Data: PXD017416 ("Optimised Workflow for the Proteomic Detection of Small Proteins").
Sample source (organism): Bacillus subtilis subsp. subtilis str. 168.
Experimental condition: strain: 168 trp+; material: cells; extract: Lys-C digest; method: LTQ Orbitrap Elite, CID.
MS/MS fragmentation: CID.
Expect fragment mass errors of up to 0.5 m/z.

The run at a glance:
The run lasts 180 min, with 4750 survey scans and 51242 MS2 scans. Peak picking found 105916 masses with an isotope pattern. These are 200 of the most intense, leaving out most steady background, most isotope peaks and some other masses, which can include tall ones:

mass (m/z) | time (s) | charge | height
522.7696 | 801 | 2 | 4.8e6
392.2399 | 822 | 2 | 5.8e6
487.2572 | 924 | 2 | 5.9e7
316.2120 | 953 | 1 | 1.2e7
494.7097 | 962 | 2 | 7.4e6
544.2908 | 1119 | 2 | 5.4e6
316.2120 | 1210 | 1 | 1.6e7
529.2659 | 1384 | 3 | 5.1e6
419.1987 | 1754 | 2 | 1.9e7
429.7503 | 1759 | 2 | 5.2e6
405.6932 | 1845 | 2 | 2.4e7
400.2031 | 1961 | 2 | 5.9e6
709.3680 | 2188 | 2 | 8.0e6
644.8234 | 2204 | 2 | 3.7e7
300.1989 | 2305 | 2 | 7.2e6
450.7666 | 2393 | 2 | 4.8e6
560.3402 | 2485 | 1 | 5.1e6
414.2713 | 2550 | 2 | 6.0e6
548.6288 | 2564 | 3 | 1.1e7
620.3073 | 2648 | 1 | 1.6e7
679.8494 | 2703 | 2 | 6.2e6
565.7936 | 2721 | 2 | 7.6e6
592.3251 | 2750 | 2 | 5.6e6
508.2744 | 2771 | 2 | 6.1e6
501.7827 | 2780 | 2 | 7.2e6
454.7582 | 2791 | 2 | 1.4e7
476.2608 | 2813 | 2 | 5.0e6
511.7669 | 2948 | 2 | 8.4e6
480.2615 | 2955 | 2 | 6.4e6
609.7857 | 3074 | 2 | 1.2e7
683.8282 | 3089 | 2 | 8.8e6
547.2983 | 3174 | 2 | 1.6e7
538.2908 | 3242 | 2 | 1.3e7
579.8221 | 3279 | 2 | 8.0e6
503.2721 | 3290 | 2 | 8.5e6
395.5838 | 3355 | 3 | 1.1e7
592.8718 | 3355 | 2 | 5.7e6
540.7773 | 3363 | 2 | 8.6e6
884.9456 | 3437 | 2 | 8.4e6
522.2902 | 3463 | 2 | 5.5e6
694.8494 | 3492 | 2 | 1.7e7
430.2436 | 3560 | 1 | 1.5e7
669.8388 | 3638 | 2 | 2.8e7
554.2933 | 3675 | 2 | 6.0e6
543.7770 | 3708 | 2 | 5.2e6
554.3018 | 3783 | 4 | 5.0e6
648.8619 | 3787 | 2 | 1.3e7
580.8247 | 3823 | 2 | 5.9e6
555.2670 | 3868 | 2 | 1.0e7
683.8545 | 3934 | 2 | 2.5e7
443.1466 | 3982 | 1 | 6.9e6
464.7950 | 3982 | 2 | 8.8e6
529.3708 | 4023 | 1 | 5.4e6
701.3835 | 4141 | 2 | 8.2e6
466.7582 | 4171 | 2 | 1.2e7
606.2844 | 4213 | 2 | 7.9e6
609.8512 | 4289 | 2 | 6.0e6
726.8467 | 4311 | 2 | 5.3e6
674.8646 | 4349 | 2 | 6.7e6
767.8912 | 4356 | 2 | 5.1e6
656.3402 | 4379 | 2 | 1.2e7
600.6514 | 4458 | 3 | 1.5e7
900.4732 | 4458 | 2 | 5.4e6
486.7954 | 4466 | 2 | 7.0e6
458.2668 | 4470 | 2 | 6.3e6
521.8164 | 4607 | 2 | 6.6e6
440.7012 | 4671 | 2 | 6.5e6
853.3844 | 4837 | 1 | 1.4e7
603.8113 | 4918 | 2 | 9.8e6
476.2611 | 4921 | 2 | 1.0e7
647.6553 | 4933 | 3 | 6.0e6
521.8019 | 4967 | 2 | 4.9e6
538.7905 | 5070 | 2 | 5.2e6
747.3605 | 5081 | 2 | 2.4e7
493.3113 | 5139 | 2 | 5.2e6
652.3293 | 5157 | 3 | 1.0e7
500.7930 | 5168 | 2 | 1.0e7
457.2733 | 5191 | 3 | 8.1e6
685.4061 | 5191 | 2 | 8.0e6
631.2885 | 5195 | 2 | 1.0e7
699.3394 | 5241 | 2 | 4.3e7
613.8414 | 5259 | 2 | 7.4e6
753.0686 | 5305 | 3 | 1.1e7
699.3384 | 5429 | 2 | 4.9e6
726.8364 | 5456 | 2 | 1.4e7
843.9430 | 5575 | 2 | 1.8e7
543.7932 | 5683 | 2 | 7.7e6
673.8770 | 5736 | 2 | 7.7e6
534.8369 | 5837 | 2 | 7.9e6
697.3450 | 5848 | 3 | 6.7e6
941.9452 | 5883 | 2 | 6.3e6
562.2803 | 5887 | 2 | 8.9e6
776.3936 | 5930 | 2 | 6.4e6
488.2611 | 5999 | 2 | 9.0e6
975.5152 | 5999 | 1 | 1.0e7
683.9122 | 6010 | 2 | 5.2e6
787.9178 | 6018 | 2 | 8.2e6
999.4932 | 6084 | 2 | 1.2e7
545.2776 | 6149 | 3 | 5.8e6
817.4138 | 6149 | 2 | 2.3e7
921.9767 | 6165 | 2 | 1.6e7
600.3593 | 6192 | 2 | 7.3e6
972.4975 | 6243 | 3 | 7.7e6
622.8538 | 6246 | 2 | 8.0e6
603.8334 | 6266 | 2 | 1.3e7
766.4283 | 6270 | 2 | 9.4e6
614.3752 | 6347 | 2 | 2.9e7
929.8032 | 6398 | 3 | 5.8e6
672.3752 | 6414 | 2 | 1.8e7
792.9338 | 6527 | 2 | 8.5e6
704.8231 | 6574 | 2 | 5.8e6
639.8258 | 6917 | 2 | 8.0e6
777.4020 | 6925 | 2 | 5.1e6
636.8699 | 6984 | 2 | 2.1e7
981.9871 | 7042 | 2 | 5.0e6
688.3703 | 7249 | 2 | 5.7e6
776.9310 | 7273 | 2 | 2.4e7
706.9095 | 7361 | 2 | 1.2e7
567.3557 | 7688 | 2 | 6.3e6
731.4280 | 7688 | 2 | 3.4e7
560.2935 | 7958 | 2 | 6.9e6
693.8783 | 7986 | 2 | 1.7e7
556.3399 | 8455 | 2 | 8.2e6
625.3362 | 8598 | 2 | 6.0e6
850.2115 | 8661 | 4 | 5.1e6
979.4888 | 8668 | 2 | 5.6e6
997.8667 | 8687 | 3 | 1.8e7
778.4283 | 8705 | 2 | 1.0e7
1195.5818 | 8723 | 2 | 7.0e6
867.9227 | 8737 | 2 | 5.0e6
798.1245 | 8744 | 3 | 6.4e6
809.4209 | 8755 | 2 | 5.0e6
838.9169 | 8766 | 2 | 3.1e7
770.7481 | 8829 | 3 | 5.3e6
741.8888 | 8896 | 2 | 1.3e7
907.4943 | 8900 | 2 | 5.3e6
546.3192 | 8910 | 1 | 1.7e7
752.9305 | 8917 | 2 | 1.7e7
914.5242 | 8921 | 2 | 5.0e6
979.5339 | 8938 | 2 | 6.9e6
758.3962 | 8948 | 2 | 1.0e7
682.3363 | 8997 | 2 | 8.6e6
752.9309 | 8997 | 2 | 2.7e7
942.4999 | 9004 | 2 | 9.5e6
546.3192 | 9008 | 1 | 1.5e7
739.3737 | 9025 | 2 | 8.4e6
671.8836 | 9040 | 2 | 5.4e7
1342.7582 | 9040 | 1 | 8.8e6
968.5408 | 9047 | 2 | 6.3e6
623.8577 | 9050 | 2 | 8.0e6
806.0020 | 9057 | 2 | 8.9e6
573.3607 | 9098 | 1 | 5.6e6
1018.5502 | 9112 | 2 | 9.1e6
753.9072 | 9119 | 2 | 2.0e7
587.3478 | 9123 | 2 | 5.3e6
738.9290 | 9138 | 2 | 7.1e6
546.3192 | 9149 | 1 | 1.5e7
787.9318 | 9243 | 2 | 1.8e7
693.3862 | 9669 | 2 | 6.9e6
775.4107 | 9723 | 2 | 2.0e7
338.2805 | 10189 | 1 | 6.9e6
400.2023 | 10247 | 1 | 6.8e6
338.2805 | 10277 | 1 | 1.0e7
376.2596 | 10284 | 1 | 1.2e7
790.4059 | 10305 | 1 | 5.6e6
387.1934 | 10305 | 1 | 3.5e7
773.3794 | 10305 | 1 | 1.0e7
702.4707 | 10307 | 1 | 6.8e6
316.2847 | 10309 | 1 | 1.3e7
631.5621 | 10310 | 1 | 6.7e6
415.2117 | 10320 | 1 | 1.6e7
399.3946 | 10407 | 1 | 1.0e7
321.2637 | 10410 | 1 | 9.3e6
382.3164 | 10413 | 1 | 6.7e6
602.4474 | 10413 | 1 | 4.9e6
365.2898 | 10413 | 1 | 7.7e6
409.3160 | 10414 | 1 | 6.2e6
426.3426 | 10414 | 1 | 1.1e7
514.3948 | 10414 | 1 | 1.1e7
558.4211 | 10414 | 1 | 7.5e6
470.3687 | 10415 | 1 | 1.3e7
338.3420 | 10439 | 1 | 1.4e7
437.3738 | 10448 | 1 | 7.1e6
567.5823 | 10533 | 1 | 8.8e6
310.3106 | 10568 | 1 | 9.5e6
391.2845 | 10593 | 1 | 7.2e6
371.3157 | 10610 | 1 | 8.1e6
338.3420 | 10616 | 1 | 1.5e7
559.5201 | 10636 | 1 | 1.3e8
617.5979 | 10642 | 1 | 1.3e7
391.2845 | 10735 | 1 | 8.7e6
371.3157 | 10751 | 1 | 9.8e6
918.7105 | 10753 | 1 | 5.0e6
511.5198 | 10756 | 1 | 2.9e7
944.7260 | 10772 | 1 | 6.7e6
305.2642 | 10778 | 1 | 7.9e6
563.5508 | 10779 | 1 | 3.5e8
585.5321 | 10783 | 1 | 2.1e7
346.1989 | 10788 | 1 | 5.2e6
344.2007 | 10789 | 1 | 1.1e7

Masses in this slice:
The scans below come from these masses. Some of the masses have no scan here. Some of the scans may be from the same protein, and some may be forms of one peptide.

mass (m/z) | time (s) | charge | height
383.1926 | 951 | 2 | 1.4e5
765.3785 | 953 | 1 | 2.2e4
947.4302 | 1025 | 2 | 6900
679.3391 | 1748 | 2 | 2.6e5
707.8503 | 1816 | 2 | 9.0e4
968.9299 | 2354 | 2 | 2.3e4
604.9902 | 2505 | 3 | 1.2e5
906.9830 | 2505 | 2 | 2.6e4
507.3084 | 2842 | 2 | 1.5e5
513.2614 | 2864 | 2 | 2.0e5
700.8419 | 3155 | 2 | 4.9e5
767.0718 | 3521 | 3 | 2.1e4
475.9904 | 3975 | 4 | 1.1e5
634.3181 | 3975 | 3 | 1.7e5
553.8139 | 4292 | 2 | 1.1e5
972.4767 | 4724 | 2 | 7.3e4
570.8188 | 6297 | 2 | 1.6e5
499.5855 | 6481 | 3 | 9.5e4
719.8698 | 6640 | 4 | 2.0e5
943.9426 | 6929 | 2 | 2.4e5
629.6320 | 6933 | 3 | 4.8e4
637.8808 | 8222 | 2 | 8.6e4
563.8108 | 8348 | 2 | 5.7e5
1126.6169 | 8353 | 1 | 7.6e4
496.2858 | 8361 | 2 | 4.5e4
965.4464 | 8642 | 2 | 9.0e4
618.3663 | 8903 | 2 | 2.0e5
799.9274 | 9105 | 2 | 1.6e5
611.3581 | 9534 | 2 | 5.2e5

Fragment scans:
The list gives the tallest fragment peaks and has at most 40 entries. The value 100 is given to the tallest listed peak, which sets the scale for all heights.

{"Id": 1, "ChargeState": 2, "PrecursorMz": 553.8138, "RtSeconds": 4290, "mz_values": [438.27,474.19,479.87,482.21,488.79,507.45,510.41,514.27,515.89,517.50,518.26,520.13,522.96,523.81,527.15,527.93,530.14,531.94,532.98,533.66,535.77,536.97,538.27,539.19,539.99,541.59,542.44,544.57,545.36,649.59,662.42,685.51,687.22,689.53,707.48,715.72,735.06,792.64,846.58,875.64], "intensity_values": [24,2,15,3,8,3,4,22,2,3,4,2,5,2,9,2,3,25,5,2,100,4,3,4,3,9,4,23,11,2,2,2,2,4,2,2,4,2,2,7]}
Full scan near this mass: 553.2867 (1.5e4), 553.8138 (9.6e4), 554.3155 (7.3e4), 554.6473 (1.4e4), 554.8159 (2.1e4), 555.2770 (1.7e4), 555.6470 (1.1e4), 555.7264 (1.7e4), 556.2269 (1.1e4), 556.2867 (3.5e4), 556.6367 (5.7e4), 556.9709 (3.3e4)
Best match: FLEKGDKVK(carb)
Confidence in the match: fair
Lower-ranked matches: FLEKGDK(carb)VK - speculative
The doubt is over which residue is modified.
Protein: Translation initiation factor IF-3 (infC, P55872)
Fragment ions, taking the likeliest candidate: 514.27 -> y(4)-H2O, 518.26 -> b(4), 544.57 -> precursor-H2O 2+, 846.58 -> y(7)

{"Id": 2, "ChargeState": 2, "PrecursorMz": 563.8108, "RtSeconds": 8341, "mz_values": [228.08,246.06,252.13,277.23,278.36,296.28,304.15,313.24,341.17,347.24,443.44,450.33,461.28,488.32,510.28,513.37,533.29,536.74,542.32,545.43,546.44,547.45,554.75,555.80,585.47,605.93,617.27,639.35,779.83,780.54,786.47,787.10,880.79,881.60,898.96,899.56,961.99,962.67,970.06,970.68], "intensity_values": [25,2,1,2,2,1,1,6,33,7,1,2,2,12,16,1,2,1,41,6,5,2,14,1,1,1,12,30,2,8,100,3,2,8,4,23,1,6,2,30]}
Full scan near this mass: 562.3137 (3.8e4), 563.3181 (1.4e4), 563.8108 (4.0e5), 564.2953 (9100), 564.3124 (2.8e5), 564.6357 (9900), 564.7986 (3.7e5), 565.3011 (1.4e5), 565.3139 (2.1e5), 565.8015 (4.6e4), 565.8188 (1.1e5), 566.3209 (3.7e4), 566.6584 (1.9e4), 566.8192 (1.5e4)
Best match: (carb)-IALFEYTVK
Confidence in the match: good
Protein: 4-hydroxy-tetrahydrodipicolinate synthase (dapA, Q04796)
Fragment ions: 228.08 -> b(2), 246.06 -> y(2), 313.24 -> a(3), 341.17 -> b(3), 347.24 -> y(3), 450.33 -> y(7) 2+, 488.32 -> b(4), 510.28 -> y(4), 554.75 -> precursor-H2O 2+, 617.27 -> b(5), 639.35 -> y(5), 780.54 -> b(6), 786.47 -> y(6), 899.56 -> y(7), 962.67 -> b(8)-H2O, 970.68 -> y(8)

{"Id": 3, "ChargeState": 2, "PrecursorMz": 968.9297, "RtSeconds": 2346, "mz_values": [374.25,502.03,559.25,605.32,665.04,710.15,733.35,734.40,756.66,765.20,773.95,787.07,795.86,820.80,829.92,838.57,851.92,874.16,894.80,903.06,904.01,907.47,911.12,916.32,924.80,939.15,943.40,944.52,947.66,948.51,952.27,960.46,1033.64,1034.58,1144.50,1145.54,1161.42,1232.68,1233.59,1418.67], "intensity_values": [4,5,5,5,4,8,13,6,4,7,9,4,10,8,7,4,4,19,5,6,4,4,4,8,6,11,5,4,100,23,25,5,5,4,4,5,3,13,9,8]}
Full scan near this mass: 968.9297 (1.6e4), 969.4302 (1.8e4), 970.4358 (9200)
Best match: (carb)-FAEQGEAQNGEKKEEEA
Confidence in the match: good
Protein: Motility protein A (motA, P28611)
Fragment ions: 502.03 -> b(4)-NH3, 559.25 -> b(5)-NH3, 605.32 -> y(5), 710.15 -> y(13) 2+, 733.35 -> y(6), 734.40 -> y(6) isotope, 773.95 -> y(14) 2+, 795.86 -> b(14) 2+, 838.57 -> y(15) 2+, 874.16 -> y(16) 2+, 1033.64 -> y(9), 1034.58 -> y(9) isotope, 1144.50 -> y(10)-NH3, 1161.42 -> y(10), 1232.68 -> y(11), 1233.59 -> y(11) isotope, 1418.67 -> y(13)

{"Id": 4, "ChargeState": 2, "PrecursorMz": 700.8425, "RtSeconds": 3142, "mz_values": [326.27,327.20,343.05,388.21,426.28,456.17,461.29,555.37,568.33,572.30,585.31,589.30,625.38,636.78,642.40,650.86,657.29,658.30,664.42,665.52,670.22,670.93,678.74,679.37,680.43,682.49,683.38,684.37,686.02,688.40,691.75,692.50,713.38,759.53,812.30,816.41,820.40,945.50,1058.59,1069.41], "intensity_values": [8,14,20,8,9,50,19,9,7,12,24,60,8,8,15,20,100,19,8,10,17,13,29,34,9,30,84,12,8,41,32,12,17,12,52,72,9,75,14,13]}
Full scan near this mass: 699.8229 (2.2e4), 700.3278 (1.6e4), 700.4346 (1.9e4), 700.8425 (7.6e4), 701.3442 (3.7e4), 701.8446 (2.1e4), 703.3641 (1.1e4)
Best match: (carb)-GNQIEGAVQEGQK
Confidence in the match: good
Protein: Orotate phosphoribosyltransferase (pyrE, P25972)
Fragment ions: 326.27 -> b(3)-NH3, 343.05 -> b(3), 456.17 -> b(4), 461.29 -> y(4), 568.33 -> b(5)-NH3, 572.30 -> y(5)-NH3, 585.31 -> b(5), 589.30 -> y(5), 625.38 -> b(6)-NH3, 642.40 -> b(6), 650.86 -> y(12) 2+, 688.40 -> y(6), 691.75 -> precursor-H2O 2+, 713.38 -> b(7), 759.53 -> y(7), 812.30 -> b(8), 816.41 -> y(8), 945.50 -> y(9), 1058.59 -> y(10), 1069.41 -> b(10)

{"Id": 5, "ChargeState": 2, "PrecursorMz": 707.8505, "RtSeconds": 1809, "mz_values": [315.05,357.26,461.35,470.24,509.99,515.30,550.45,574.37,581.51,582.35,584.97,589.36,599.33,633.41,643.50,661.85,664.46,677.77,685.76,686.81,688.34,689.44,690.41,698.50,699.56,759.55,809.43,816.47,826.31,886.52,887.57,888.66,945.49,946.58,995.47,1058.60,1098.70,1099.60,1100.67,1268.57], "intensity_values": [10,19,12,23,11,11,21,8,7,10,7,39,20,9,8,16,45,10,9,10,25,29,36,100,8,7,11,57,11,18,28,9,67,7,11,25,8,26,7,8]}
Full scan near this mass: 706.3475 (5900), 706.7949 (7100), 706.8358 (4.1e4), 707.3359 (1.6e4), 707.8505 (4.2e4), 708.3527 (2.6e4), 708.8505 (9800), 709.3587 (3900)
Against scan 4, this peptide measures about 14.02 Da heavier. Shared peaks include that scan's y(4), y(5), y(6), y(7), y(8), y(9) and y(10). Shifted by that mass: scan 4's b(3) to 357.26, b(4) to 470.24, b(5) to 599.33, b(8) to 826.31.
Best match: (cam)-GNQIEGAVQEGQK
Confidence in the match: tentative
Protein: Orotate phosphoribosyltransferase (pyrE, P25972), if the peptide is right
Fragment ions: 357.26 -> b(3), 461.35 -> y(4), 470.24 -> b(4), 582.35 -> b(5)-NH3, 584.97 -> y(11)-H2O 2+, 589.36 -> y(5), 599.33 -> b(5), 688.34 -> y(6), 698.50 -> precursor-H2O 2+, 759.55 -> y(7), 809.43 -> b(8)-NH3, 816.47 -> y(8), 826.31 -> b(8), 945.49 -> y(9), 946.58 -> y(9) isotope, 1058.60 -> y(10), 1268.57 -> b(12)

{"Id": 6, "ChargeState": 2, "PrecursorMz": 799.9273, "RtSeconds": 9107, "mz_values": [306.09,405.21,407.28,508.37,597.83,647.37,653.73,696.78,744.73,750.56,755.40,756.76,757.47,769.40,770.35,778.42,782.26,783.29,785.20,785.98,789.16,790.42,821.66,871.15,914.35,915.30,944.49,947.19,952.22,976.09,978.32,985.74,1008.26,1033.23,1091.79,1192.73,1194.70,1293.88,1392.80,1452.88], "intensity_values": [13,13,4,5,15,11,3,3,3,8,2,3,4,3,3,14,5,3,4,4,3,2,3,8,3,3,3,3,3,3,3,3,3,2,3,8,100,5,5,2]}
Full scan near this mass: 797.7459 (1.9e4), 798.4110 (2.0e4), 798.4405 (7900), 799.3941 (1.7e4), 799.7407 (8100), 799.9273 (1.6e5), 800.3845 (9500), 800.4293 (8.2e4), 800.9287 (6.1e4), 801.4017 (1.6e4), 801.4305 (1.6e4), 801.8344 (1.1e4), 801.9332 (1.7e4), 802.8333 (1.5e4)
Best match: (carb)-YVVPEFAEITFLK
Confidence in the match: good
Protein: Phenolic acid decarboxylase PadC (padC, O07006)
Fragment ions: 306.09 -> b(2), 405.21 -> b(3), 407.28 -> y(3), 508.37 -> y(4), 597.83 -> y(10) 2+, 647.37 -> y(11) 2+, 750.56 -> y(6), 778.42 -> b(6), 821.66 -> y(7), 978.32 -> b(8), 1091.79 -> b(9), 1192.73 -> b(10), 1194.70 -> y(10), 1293.88 -> y(11), 1392.80 -> y(12), 1452.88 -> b(12)

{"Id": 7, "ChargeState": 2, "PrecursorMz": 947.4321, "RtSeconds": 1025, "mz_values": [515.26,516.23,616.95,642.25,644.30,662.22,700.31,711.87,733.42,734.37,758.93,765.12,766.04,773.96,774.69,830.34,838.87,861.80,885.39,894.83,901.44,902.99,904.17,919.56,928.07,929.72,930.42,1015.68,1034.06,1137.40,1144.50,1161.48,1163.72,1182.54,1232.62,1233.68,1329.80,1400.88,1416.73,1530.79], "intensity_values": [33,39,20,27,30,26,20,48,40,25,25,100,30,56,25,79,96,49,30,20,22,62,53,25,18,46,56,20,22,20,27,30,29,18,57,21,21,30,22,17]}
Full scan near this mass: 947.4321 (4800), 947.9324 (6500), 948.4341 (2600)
Best match: FAEQGEAQNGEKKEEEA
Confidence in the match: good
Protein: Motility protein A (motA, P28611)
Fragment ions: 515.26 -> b(5)-H2O, 516.23 -> b(5)-NH3, 616.95 -> y(11) 2+, 644.30 -> b(6)-H2O, 662.22 -> b(6), 733.42 -> y(6) or b(7), 773.96 -> y(14) 2+ or b(14) 2+, 838.87 -> y(15) 2+ or b(15) 2+, 901.44 -> y(8)-H2O, 902.99 -> b(16) 2+, 919.56 -> y(8), 1144.50 -> b(11)-NH3 or y(10)-NH3, 1161.48 -> b(11) or y(10), 1232.62 -> y(11), 1233.68 -> y(11) isotope

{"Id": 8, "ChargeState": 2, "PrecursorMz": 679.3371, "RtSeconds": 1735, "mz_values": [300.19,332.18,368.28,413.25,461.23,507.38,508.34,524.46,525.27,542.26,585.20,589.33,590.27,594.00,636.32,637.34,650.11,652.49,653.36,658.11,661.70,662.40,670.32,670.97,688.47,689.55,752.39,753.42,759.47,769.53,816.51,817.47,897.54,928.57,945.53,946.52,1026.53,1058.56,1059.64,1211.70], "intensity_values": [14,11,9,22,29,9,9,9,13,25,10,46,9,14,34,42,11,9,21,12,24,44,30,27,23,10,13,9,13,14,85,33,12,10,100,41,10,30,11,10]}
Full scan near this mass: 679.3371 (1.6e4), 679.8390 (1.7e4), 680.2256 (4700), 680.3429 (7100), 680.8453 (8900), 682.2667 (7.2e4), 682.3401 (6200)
Relative to scan 4, the neutral mass is about 43.01 Da lighter. Shared peaks include that scan's y(4), y(5), y(6), y(7), y(8), y(9) and y(10). Shifted by that mass: that scan's b(3) to 300.19, b(4) to 413.25, b(5) to 542.26, b(7) to 670.32, b(8) to 769.53.
Best match: GNQIEGAVQEGQK
Confidence in the match: firm
Protein: Orotate phosphoribosyltransferase (pyrE, P25972)
Fragment ions: 300.19 -> b(3), 332.18 -> y(3), 413.25 -> b(4), 461.23 -> y(4), 525.27 -> b(5)-NH3, 542.26 -> b(5), 589.33 -> y(5), 590.27 -> y(5) isotope, 594.00 -> y(11) 2+, 653.36 -> b(7)-NH3, 670.32 -> b(7), 688.47 -> y(6), 689.55 -> y(6) isotope, 752.39 -> b(8)-NH3, 759.47 -> y(7), 769.53 -> b(8), 816.51 -> y(8), 817.47 -> y(8) isotope, 897.54 -> b(9), 928.57 -> y(9)-NH3, 945.53 -> y(9), 946.52 -> y(9) isotope, 1026.53 -> b(10), 1058.56 -> y(10), 1059.64 -> y(10) isotope, 1211.70 -> b(12)

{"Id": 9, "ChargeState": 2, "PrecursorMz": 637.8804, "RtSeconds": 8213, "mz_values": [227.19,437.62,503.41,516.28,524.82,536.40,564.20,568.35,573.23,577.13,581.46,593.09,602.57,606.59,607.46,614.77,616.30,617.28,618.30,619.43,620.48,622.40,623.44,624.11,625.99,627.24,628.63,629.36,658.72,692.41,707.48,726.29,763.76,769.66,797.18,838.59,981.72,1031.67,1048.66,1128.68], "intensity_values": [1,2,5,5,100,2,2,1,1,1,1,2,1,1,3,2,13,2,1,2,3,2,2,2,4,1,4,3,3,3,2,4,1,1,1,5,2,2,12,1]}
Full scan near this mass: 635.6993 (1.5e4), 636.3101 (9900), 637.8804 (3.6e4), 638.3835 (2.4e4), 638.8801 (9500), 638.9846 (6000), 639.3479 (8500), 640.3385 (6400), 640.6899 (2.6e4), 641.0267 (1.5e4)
Best match: LLPIMK(carb)ELFK
Confidence in the match: good
Protein: 4-hydroxy-tetrahydrodipicolinate synthase (dapA, Q04796)
Fragment ions: 524.82 -> y(8) 2+, 707.48 -> y(5), 838.59 -> y(6), 1048.66 -> y(8)

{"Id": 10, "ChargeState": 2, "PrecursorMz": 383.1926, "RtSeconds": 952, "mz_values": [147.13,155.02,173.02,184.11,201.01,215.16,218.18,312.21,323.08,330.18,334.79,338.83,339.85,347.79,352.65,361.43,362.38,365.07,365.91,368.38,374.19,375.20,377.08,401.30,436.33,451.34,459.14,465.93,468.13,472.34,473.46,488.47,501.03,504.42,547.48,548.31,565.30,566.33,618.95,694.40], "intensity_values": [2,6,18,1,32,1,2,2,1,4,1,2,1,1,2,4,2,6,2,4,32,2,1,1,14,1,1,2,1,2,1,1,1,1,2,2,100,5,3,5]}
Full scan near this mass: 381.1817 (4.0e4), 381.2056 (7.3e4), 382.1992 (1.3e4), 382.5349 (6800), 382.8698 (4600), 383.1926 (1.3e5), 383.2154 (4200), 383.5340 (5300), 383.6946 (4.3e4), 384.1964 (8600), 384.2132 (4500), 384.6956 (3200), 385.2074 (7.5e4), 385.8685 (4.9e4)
Best match: AEEAFAK
Confidence in the match: firm
Protein: Orotate phosphoribosyltransferase (pyrE, P25972)
Fragment ions: 173.02 -> a(2), 201.01 -> b(2), 218.18 -> y(2), 330.18 -> b(3), 374.19 -> precursor-H2O 2+, 436.33 -> y(4), 565.30 -> y(5), 566.33 -> y(5) isotope, 694.40 -> y(6)

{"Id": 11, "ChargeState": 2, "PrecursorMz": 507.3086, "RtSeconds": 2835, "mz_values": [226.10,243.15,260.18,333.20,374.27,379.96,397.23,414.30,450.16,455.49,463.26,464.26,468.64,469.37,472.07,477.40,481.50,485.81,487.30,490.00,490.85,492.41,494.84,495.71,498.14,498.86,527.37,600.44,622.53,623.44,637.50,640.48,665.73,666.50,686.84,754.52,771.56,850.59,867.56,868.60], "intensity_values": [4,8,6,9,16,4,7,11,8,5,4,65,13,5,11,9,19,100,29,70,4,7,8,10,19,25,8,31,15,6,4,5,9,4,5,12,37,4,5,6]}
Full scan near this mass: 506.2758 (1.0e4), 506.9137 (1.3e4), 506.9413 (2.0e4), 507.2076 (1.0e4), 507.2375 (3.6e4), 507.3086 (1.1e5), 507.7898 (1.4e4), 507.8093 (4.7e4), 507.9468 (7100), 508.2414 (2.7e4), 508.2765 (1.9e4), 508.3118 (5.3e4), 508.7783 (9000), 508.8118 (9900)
Best match: NQK(carb)IINLK
Confidence in the match: good
Protein: Translation initiation factor IF-3 (infC, P55872)
Fragment ions: 226.10 -> b(2)-NH3, 243.15 -> b(2), 260.18 -> y(2), 374.27 -> y(3), 397.23 -> b(3)-NH3, 414.30 -> b(3), 469.37 -> y(4)-H2O, 487.30 -> y(4), 527.37 -> b(4), 600.44 -> y(5), 640.48 -> b(5), 754.52 -> b(6) or y(6)-NH3, 771.56 -> y(6), 850.59 -> b(7)-NH3, 867.56 -> b(7)

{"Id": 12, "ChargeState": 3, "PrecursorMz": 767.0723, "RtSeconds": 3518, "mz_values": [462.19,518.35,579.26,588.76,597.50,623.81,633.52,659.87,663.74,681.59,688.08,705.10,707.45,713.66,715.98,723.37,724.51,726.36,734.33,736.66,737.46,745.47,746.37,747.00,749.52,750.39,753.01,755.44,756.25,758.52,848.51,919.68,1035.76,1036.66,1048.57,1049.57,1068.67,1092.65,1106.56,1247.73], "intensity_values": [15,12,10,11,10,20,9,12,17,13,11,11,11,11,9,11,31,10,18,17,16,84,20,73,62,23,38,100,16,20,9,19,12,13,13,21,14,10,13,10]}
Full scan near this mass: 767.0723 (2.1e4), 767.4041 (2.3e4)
Best match: EVNGRVPVIAGTGSNNTK(carb)DSIK
Confidence in the match: tentative
Protein: 4-hydroxy-tetrahydrodipicolinate synthase (dapA, Q04796), if the peptide is right
Fragment ions: 462.19 -> y(4), 518.35 -> b(10) 2+, 597.50 -> b(12) 2+, 633.52 -> y(5), 726.36 -> b(15) 2+, 734.33 -> y(6), 848.51 -> y(7), 919.68 -> b(18) 2+, 1035.76 -> b(10), 1049.57 -> y(9), 1092.65 -> b(11), 1106.56 -> y(10)

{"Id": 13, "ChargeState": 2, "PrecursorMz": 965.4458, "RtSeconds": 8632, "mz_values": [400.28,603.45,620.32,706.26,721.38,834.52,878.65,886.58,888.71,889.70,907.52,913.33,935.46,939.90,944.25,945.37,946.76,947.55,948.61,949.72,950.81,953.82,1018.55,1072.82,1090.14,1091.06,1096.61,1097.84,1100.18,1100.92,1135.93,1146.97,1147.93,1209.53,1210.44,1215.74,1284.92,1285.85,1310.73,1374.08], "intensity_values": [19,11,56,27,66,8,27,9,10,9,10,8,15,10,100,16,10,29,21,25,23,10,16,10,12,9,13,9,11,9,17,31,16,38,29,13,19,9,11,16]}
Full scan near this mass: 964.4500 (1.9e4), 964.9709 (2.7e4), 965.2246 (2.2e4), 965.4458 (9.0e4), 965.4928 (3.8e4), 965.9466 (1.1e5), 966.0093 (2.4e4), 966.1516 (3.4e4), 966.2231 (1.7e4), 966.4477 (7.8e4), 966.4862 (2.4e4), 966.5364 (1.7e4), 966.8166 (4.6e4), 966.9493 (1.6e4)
Best match: (carb)-MNFGNVSTAMITPFDNK
Confidence in the match: tentative
Protein: 4-hydroxy-tetrahydrodipicolinate synthase (dapA, Q04796), if the peptide is right
Fragment ions: 620.32 -> y(5), 706.26 -> b(6), 721.38 -> y(6), 834.52 -> y(7), 878.65 -> y(16) 2+, 947.55 -> y(8)-H2O or b(9)-H2O, 1018.55 -> y(9)-H2O, 1096.61 -> b(10), 1209.53 -> b(11), 1210.44 -> b(11) isotope, 1310.73 -> b(12)

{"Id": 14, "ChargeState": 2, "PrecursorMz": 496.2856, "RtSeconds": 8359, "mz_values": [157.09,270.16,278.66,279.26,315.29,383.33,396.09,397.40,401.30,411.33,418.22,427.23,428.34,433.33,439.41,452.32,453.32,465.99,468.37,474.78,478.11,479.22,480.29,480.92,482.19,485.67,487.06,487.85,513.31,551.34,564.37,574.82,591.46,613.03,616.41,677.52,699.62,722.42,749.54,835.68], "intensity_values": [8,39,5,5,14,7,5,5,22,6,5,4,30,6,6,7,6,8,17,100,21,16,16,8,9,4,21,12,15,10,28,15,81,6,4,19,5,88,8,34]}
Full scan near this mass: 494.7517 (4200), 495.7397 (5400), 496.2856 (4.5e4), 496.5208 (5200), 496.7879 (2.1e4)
Best match: (carb)-LLMYLPAK
Confidence in the match: good
Protein: Motility protein A (motA, P28611)
Fragment ions: 157.09 -> b(1), 270.16 -> b(2), 315.29 -> y(3), 383.33 -> b(3)-H2O, 401.30 -> b(3), 411.33 -> y(4)-NH3, 418.22 -> y(7) 2+, 428.34 -> y(4), 564.37 -> b(4), 591.46 -> y(5), 677.52 -> b(5), 722.42 -> y(6), 835.68 -> y(7)

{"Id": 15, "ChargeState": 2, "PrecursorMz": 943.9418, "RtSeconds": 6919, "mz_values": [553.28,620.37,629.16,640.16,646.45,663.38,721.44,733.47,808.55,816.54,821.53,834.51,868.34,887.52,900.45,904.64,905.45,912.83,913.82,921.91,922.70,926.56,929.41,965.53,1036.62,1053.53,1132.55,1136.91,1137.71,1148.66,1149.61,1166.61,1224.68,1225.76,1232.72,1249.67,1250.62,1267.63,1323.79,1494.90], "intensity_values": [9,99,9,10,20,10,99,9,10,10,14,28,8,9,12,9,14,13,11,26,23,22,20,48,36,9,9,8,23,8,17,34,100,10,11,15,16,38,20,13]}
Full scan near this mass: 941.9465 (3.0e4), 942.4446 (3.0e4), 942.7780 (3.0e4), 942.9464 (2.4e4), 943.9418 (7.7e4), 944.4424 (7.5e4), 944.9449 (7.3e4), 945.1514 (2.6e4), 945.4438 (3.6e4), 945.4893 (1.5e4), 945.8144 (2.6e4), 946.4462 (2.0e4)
Best match: MNFGNVSTAMITPFDNK
Confidence in the match: firm
Protein: 4-hydroxy-tetrahydrodipicolinate synthase (dapA, Q04796)
Fragment ions: 620.37 -> y(5), 646.45 -> b(6)-NH3, 663.38 -> b(6), 721.44 -> y(6), 733.47 -> b(7)-NH3, 816.54 -> y(7)-H2O, 821.53 -> y(15) 2+, 834.51 -> y(7), 905.45 -> b(9)-NH3, 965.53 -> y(8), 1036.62 -> y(9), 1053.53 -> b(10), 1137.71 -> y(10), 1148.66 -> b(11)-H2O, 1149.61 -> b(11)-NH3, 1166.61 -> b(11), 1224.68 -> y(11), 1225.76 -> y(11) isotope, 1249.67 -> b(12)-H2O, 1250.62 -> b(12)-NH3, 1267.63 -> b(12), 1323.79 -> y(12), 1494.90 -> y(14)

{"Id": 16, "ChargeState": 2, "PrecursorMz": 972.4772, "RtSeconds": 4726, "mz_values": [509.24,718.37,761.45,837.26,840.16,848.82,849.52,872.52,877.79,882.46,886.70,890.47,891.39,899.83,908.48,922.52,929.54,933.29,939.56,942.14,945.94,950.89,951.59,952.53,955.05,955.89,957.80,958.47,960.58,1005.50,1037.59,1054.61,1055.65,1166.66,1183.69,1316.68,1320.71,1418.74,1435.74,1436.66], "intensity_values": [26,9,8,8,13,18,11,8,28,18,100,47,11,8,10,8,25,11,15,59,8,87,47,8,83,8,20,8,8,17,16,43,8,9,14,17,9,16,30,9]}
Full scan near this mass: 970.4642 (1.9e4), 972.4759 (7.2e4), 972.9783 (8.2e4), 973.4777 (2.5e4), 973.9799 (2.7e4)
Best match: (carb)-EVRLSPTIDEHDFNTK
Confidence in the match: fair
Protein: Translation initiation factor IF-3 (infC, P55872), if the peptide is right
Fragment ions: 509.24 -> y(4), 718.37 -> b(12) 2+, 761.45 -> y(6), 837.26 -> y(14) 2+, 872.52 -> y(7)-H2O, 886.70 -> y(15) 2+, 890.47 -> y(7), 891.39 -> y(7) isotope, 922.52 -> b(8)-NH3, 939.56 -> b(8), 1005.50 -> y(8), 1037.59 -> b(9)-NH3, 1054.61 -> b(9), 1055.65 -> b(9) isotope, 1166.66 -> b(10)-NH3, 1183.69 -> b(10), 1316.68 -> y(11), 1320.71 -> b(11), 1418.74 -> b(12)-NH3, 1435.74 -> b(12), 1436.66 -> b(12) isotope

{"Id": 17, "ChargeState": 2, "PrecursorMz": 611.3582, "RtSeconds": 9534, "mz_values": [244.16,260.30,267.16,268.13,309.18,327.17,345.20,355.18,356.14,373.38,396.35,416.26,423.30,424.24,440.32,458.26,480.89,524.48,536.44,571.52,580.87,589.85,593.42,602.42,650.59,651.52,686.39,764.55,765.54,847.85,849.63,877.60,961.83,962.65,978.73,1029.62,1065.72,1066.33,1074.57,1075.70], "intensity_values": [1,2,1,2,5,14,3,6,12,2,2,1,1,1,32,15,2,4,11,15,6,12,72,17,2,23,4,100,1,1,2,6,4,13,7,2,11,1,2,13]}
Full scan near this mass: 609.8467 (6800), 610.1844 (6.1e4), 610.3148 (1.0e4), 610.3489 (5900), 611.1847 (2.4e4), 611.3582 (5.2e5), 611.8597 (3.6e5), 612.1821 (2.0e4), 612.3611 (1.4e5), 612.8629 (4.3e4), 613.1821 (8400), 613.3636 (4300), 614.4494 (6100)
Best match: (carb)-LSTLIDYLLK
Confidence in the match: good
Protein: 4-hydroxy-tetrahydrodipicolinate synthase (dapA, Q04796)
Fragment ions: 260.30 -> y(2), 327.17 -> b(3)-H2O, 345.20 -> b(3), 373.38 -> y(3), 440.32 -> b(4)-H2O, 458.26 -> b(4), 524.48 -> y(9)-H2O 2+, 536.44 -> y(4), 571.52 -> b(5), 602.42 -> precursor-H2O 2+, 651.52 -> y(5), 686.39 -> b(6), 764.55 -> y(6), 765.54 -> y(6) isotope, 877.60 -> y(7), 962.65 -> b(8), 978.73 -> y(8), 1065.72 -> y(9), 1075.70 -> b(9)

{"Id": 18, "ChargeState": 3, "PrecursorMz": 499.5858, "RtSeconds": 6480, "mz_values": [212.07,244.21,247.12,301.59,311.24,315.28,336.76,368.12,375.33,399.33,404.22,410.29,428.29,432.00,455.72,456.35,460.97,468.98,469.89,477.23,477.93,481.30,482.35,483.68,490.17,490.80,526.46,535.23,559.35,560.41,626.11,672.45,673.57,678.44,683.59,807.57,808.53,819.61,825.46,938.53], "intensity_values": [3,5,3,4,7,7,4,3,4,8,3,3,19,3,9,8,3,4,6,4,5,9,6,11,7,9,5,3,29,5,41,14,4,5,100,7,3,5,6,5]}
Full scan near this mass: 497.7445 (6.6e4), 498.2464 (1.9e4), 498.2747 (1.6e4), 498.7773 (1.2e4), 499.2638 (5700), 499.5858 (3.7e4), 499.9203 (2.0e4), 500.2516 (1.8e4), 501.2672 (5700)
Best match: MDGRSMFLMLAPK
Confidence in the match: firm
Protein: Translation initiation factor IF-3 (infC, P55872)
Fragment ions: 244.21 -> y(2), 247.12 -> b(2), 315.28 -> y(3), 336.76 -> y(6) 2+, 428.29 -> y(4), 456.35 -> y(12) 3+, 469.89 -> b(8) 2+, 535.23 -> b(9) 2+, 559.35 -> y(5), 560.41 -> y(5) isotope, 626.11 -> y(11) 2+, 672.45 -> y(6), 673.57 -> y(6) isotope, 678.44 -> b(6), 683.59 -> y(12) 2+, 819.61 -> y(7), 825.46 -> b(7), 938.53 -> b(8)

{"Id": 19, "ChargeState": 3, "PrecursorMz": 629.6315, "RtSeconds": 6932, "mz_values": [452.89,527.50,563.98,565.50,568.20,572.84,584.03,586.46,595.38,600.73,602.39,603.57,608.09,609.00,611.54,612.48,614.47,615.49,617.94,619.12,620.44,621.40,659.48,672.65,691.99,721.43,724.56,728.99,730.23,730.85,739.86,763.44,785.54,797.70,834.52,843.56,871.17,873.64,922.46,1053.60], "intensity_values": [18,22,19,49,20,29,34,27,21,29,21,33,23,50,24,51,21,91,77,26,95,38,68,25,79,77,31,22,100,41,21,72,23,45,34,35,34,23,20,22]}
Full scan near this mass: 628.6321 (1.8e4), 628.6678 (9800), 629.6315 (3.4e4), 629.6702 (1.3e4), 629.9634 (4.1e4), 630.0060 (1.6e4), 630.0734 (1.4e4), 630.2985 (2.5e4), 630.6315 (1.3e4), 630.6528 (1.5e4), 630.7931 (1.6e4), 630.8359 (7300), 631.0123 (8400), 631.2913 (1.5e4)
The same neutral mass as scan 15, at another charge and at about the same time. Shared peaks include that scan's b(10), y(5), y(6) and y(7).
Best match: MNFGNVSTAMITPFDNK
Confidence in the match: good
Protein: 4-hydroxy-tetrahydrodipicolinate synthase (dapA, Q04796)
Fragment ions: 452.89 -> b(9)-H2O 2+, 527.50 -> b(10) 2+, 584.03 -> b(11) 2+, 602.39 -> y(5)-H2O, 620.44 -> y(5), 621.40 -> y(5) isotope, 721.43 -> y(6), 834.52 -> y(7), 871.17 -> b(16) 2+, 922.46 -> b(9), 1053.60 -> b(10)

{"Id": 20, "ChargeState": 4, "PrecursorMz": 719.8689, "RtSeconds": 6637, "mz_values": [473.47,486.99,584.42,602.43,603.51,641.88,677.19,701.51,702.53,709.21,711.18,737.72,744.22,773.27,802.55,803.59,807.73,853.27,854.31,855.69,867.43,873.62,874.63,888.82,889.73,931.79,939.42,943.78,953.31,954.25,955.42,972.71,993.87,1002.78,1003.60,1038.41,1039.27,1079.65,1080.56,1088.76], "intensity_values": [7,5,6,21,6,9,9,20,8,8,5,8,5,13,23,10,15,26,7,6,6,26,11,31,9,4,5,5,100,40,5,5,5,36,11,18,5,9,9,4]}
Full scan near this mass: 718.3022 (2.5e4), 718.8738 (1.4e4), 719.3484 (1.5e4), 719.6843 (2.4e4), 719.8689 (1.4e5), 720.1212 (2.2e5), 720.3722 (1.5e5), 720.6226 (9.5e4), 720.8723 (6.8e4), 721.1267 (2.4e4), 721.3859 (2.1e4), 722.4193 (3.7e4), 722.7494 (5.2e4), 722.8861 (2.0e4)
Best match: (carb)-EIGQRVLDRFSEAC(cam)AEVATVETKPK
Confidence in the match: speculative
Protein: Translation initiation factor IF-3 (infC, P55872), if the peptide is right
Fragment ions: 473.47 -> y(4), 486.99 -> y(9) 2+, 584.42 -> y(5)-H2O, 602.43 -> y(5), 603.51 -> y(5) isotope, 641.88 -> y(17) 3+, 701.51 -> y(6), 737.72 -> b(12) 2+, 773.27 -> b(13) 2+, 802.55 -> y(7), 803.59 -> y(7) isotope, 853.27 -> b(14) 2+, 873.62 -> y(8), 874.63 -> y(8) isotope, 888.82 -> b(15) 2+, 953.31 -> b(16) 2+, 972.71 -> y(9), 1002.78 -> b(17) 2+, 1038.41 -> b(18) 2+, 1079.65 -> b(19)-H2O 2+, 1088.76 -> b(19) 2+

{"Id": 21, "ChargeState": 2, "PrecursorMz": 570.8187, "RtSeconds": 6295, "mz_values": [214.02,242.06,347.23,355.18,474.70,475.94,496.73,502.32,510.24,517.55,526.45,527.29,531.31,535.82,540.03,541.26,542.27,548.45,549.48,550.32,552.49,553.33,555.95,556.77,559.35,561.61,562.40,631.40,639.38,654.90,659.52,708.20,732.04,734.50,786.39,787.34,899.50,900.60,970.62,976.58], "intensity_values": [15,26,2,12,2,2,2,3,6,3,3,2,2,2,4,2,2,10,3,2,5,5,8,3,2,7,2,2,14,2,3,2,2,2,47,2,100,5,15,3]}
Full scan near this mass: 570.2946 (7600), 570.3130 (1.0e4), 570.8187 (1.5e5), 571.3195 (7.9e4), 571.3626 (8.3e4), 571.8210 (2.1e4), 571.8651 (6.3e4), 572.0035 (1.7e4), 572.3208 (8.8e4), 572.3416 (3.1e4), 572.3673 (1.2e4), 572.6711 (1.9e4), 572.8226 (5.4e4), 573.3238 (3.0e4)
Compared with scan 2, this peptide measures about 14.02 Da heavier. The peaks in common include scan 2's y(3), y(4), y(5), y(6), y(7) and y(8). Moved by the same mass: that scan's b(2) to 242.06, b(3) to 355.18, b(4) to 502.32.
Best match: (cam)-IALFEYTVK
Confidence in the match: fair
Protein: 4-hydroxy-tetrahydrodipicolinate synthase (dapA, Q04796), if the peptide is right
Fragment ions: 214.02 -> a(2), 242.06 -> b(2), 347.23 -> y(3), 355.18 -> b(3), 502.32 -> b(4), 510.24 -> y(4), 639.38 -> y(5), 786.39 -> y(6), 787.34 -> y(6) isotope, 899.50 -> y(7), 900.60 -> y(7) isotope, 970.62 -> y(8), 976.58 -> b(8)-H2O

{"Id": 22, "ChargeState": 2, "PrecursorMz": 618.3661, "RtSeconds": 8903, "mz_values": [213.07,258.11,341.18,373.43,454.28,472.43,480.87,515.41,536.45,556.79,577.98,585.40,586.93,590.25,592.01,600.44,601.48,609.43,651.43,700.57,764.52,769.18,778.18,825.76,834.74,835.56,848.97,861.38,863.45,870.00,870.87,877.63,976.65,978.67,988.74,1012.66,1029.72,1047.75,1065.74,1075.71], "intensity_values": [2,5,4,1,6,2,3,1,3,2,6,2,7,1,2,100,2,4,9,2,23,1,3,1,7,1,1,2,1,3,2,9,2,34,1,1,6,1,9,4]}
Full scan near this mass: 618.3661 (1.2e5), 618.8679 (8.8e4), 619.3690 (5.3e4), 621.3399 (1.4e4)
Compared with scan 17, this peptide measures about 14.02 Da heavier. Shared peaks include scan 17's y(4), y(5), y(6), y(7), y(8) and y(9). Shifted by that mass: that scan's b(4) to 472.43, b(5) to 585.40, b(8) to 976.65.
Best match: (cam)-LSTLIDYLLK
Confidence in the match: good
Protein: 4-hydroxy-tetrahydrodipicolinate synthase (dapA, Q04796)
Fragment ions: 258.11 -> b(2), 341.18 -> b(3)-H2O, 454.28 -> b(4)-H2O, 472.43 -> b(4), 480.87 -> y(8)-H2O 2+, 536.45 -> y(4), 585.40 -> b(5), 609.43 -> precursor-H2O 2+, 651.43 -> y(5), 764.52 -> y(6), 877.63 -> y(7), 976.65 -> b(8), 978.67 -> y(8), 1065.74 -> y(9)

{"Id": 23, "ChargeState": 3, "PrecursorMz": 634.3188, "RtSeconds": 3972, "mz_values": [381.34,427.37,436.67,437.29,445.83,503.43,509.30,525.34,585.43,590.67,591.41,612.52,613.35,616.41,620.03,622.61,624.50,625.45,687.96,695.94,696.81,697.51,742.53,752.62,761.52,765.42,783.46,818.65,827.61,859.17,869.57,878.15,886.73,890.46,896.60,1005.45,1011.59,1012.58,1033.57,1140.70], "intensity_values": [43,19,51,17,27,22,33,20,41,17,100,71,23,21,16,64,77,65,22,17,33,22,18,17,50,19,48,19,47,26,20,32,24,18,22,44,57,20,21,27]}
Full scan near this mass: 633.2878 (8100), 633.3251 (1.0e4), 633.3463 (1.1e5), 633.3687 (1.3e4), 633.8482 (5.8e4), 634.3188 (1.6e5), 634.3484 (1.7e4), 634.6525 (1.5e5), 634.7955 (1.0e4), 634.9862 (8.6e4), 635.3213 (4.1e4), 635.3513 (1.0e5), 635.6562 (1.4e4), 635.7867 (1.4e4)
Best match: EVRLSPTIDEHDFNTK
Confidence in the match: firm
Protein: Translation initiation factor IF-3 (infC, P55872)
Fragment ions: 381.34 -> y(6) 2+, 445.83 -> y(7) 2+, 503.43 -> y(8) 2+, 509.30 -> y(4), 585.43 -> b(5), 591.41 -> y(15) 3+, 624.50 -> y(5), 687.96 -> b(12)-H2O 2+, 696.81 -> b(12) 2+, 761.52 -> y(6), 765.42 -> b(7)-H2O, 783.46 -> b(7), 818.65 -> b(14)-H2O 2+, 827.61 -> b(14) 2+, 878.15 -> b(15) 2+, 886.73 -> y(15) 2+, 890.46 -> y(7), 896.60 -> b(8), 1005.45 -> y(8), 1011.59 -> b(9), 1012.58 -> b(9) isotope, 1140.70 -> b(10)

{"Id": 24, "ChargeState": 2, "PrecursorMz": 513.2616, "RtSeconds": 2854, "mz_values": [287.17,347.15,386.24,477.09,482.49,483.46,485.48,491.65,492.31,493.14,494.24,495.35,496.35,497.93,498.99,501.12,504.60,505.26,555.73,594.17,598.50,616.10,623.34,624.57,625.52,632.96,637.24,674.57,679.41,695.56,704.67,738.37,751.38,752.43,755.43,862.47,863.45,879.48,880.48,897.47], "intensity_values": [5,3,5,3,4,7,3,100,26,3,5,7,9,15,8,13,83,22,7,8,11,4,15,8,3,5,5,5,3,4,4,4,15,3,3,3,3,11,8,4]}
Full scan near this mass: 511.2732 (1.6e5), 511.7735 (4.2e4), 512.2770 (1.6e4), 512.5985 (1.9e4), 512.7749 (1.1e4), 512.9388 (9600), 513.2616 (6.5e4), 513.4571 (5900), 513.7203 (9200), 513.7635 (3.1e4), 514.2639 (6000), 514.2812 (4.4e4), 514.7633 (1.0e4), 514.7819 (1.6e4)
Best match: (carb)-FRFEQQK
Confidence in the match: fair
Protein: Translation initiation factor IF-3 (infC, P55872), if the peptide is right
Fragment ions: 347.15 -> b(2), 386.24 -> y(3)-NH3, 494.24 -> b(3), 504.60 -> precursor-H2O 2+, 623.34 -> b(4), 679.41 -> y(5), 751.38 -> b(5), 752.43 -> b(5) isotope, 862.47 -> b(6)-NH3, 879.48 -> b(6), 880.48 -> b(6) isotope

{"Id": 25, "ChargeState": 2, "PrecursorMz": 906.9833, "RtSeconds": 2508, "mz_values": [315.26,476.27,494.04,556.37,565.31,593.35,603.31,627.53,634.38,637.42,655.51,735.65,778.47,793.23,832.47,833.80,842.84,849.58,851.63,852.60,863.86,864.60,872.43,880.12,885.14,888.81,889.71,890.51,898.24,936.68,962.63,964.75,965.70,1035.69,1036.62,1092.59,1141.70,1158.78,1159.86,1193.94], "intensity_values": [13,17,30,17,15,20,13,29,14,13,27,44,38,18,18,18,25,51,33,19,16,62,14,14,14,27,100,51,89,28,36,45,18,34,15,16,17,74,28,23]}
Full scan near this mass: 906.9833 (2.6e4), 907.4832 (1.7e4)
Best match: EVNGRVPVIAGTGSNNTK
Confidence in the match: firm
Protein: 4-hydroxy-tetrahydrodipicolinate synthase (dapA, Q04796)
Fragment ions: 315.26 -> a(3), 476.27 -> y(4), 556.37 -> b(5), 603.31 -> y(6)-NH3, 627.53 -> a(6), 637.42 -> b(6)-H2O, 655.51 -> b(6), 778.47 -> y(8), 793.23 -> y(16) 2+, 832.47 -> y(9)-NH3, 842.84 -> y(17) 2+, 849.58 -> y(9), 851.63 -> b(8), 852.60 -> b(8) isotope, 898.24 -> precursor-H2O 2+, 936.68 -> a(9), 962.63 -> y(10), 964.75 -> b(9), 965.70 -> b(9) isotope, 1035.69 -> b(10), 1036.62 -> b(10) isotope, 1141.70 -> y(12)-NH3, 1158.78 -> y(12), 1159.86 -> y(12) isotope, 1193.94 -> b(12)

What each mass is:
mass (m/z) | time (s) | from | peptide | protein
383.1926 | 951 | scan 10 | AEEAFAK | pyrE
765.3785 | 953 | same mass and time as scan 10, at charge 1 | AEEAFAK | pyrE
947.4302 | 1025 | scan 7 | FAEQGEAQNGEKKEEEA | motA
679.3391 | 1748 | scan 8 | GNQIEGAVQEGQK | pyrE
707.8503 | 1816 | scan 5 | (cam)-GNQIEGAVQEGQK (uncertain) | pyrE, if the peptide is right
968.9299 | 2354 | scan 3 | (carb)-FAEQGEAQNGEKKEEEA | motA
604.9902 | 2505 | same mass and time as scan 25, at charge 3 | EVNGRVPVIAGTGSNNTK | dapA
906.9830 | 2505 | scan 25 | EVNGRVPVIAGTGSNNTK | dapA
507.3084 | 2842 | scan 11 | NQK(carb)IINLK | infC
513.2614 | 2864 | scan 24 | (carb)-FRFEQQK (uncertain) | infC, if the peptide is right
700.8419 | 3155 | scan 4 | (carb)-GNQIEGAVQEGQK | pyrE
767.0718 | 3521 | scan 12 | EVNGRVPVIAGTGSNNTK(carb)DSIK (only a guess) | dapA, if the peptide is right
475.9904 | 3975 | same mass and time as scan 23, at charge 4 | EVRLSPTIDEHDFNTK | infC
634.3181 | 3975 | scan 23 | EVRLSPTIDEHDFNTK | infC
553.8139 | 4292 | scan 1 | FLEKGDKVK(carb) (site uncertain) | infC
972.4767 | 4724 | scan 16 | (carb)-EVRLSPTIDEHDFNTK (uncertain) | infC, if the peptide is right
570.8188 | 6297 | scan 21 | (cam)-IALFEYTVK (uncertain) | dapA, if the peptide is right
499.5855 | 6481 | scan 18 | MDGRSMFLMLAPK | infC
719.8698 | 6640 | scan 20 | (carb)-EIGQRVLDRFSEAC(cam)AEVATVETKPK (only a guess) | infC, if the peptide is right
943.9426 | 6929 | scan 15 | MNFGNVSTAMITPFDNK | dapA
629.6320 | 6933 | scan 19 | MNFGNVSTAMITPFDNK | dapA
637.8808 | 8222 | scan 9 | LLPIMK(carb)ELFK | dapA
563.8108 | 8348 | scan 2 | (carb)-IALFEYTVK | dapA
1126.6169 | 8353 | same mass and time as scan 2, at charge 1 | (carb)-IALFEYTVK | dapA
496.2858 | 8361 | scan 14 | (carb)-LLMYLPAK | motA
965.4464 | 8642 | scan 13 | (carb)-MNFGNVSTAMITPFDNK (only a guess) | dapA, if the peptide is right
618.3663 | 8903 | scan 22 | (cam)-LSTLIDYLLK | dapA
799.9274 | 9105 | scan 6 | (carb)-YVVPEFAEITFLK | padC
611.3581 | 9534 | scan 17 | (carb)-LSTLIDYLLK | dapA

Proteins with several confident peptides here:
- Scans 1, 11, 18 and 23: 4 peptides of Translation initiation factor IF-3 (infC, P55872). These scans cover residues 80-103, 110-118 and 157-169 of its 173 residues. Scans 16, 20 and 24 may belong here too.
- Scans 2, 9, 15, 17, 19, 22 and 25: 5 peptides of 4-hydroxy-tetrahydrodipicolinate synthase (dapA, Q04796). These scans cover residues 1-17, 25-34, 58-84 and 238-247 of its 290 residues. Scans 12, 13 and 21 may belong here too.
- Scans 3, 7 and 14: 2 peptides of Motility protein A (motA, P28611). These scans cover residues 242-249 and 254-270 of its 270 residues.
- Scans 4, 8 and 10: 2 peptides of Orotate phosphoribosyltransferase (pyrE, P25972). These scans cover residues 109-121 and 163-169 of its 216 residues. Scan 5 may belong here too.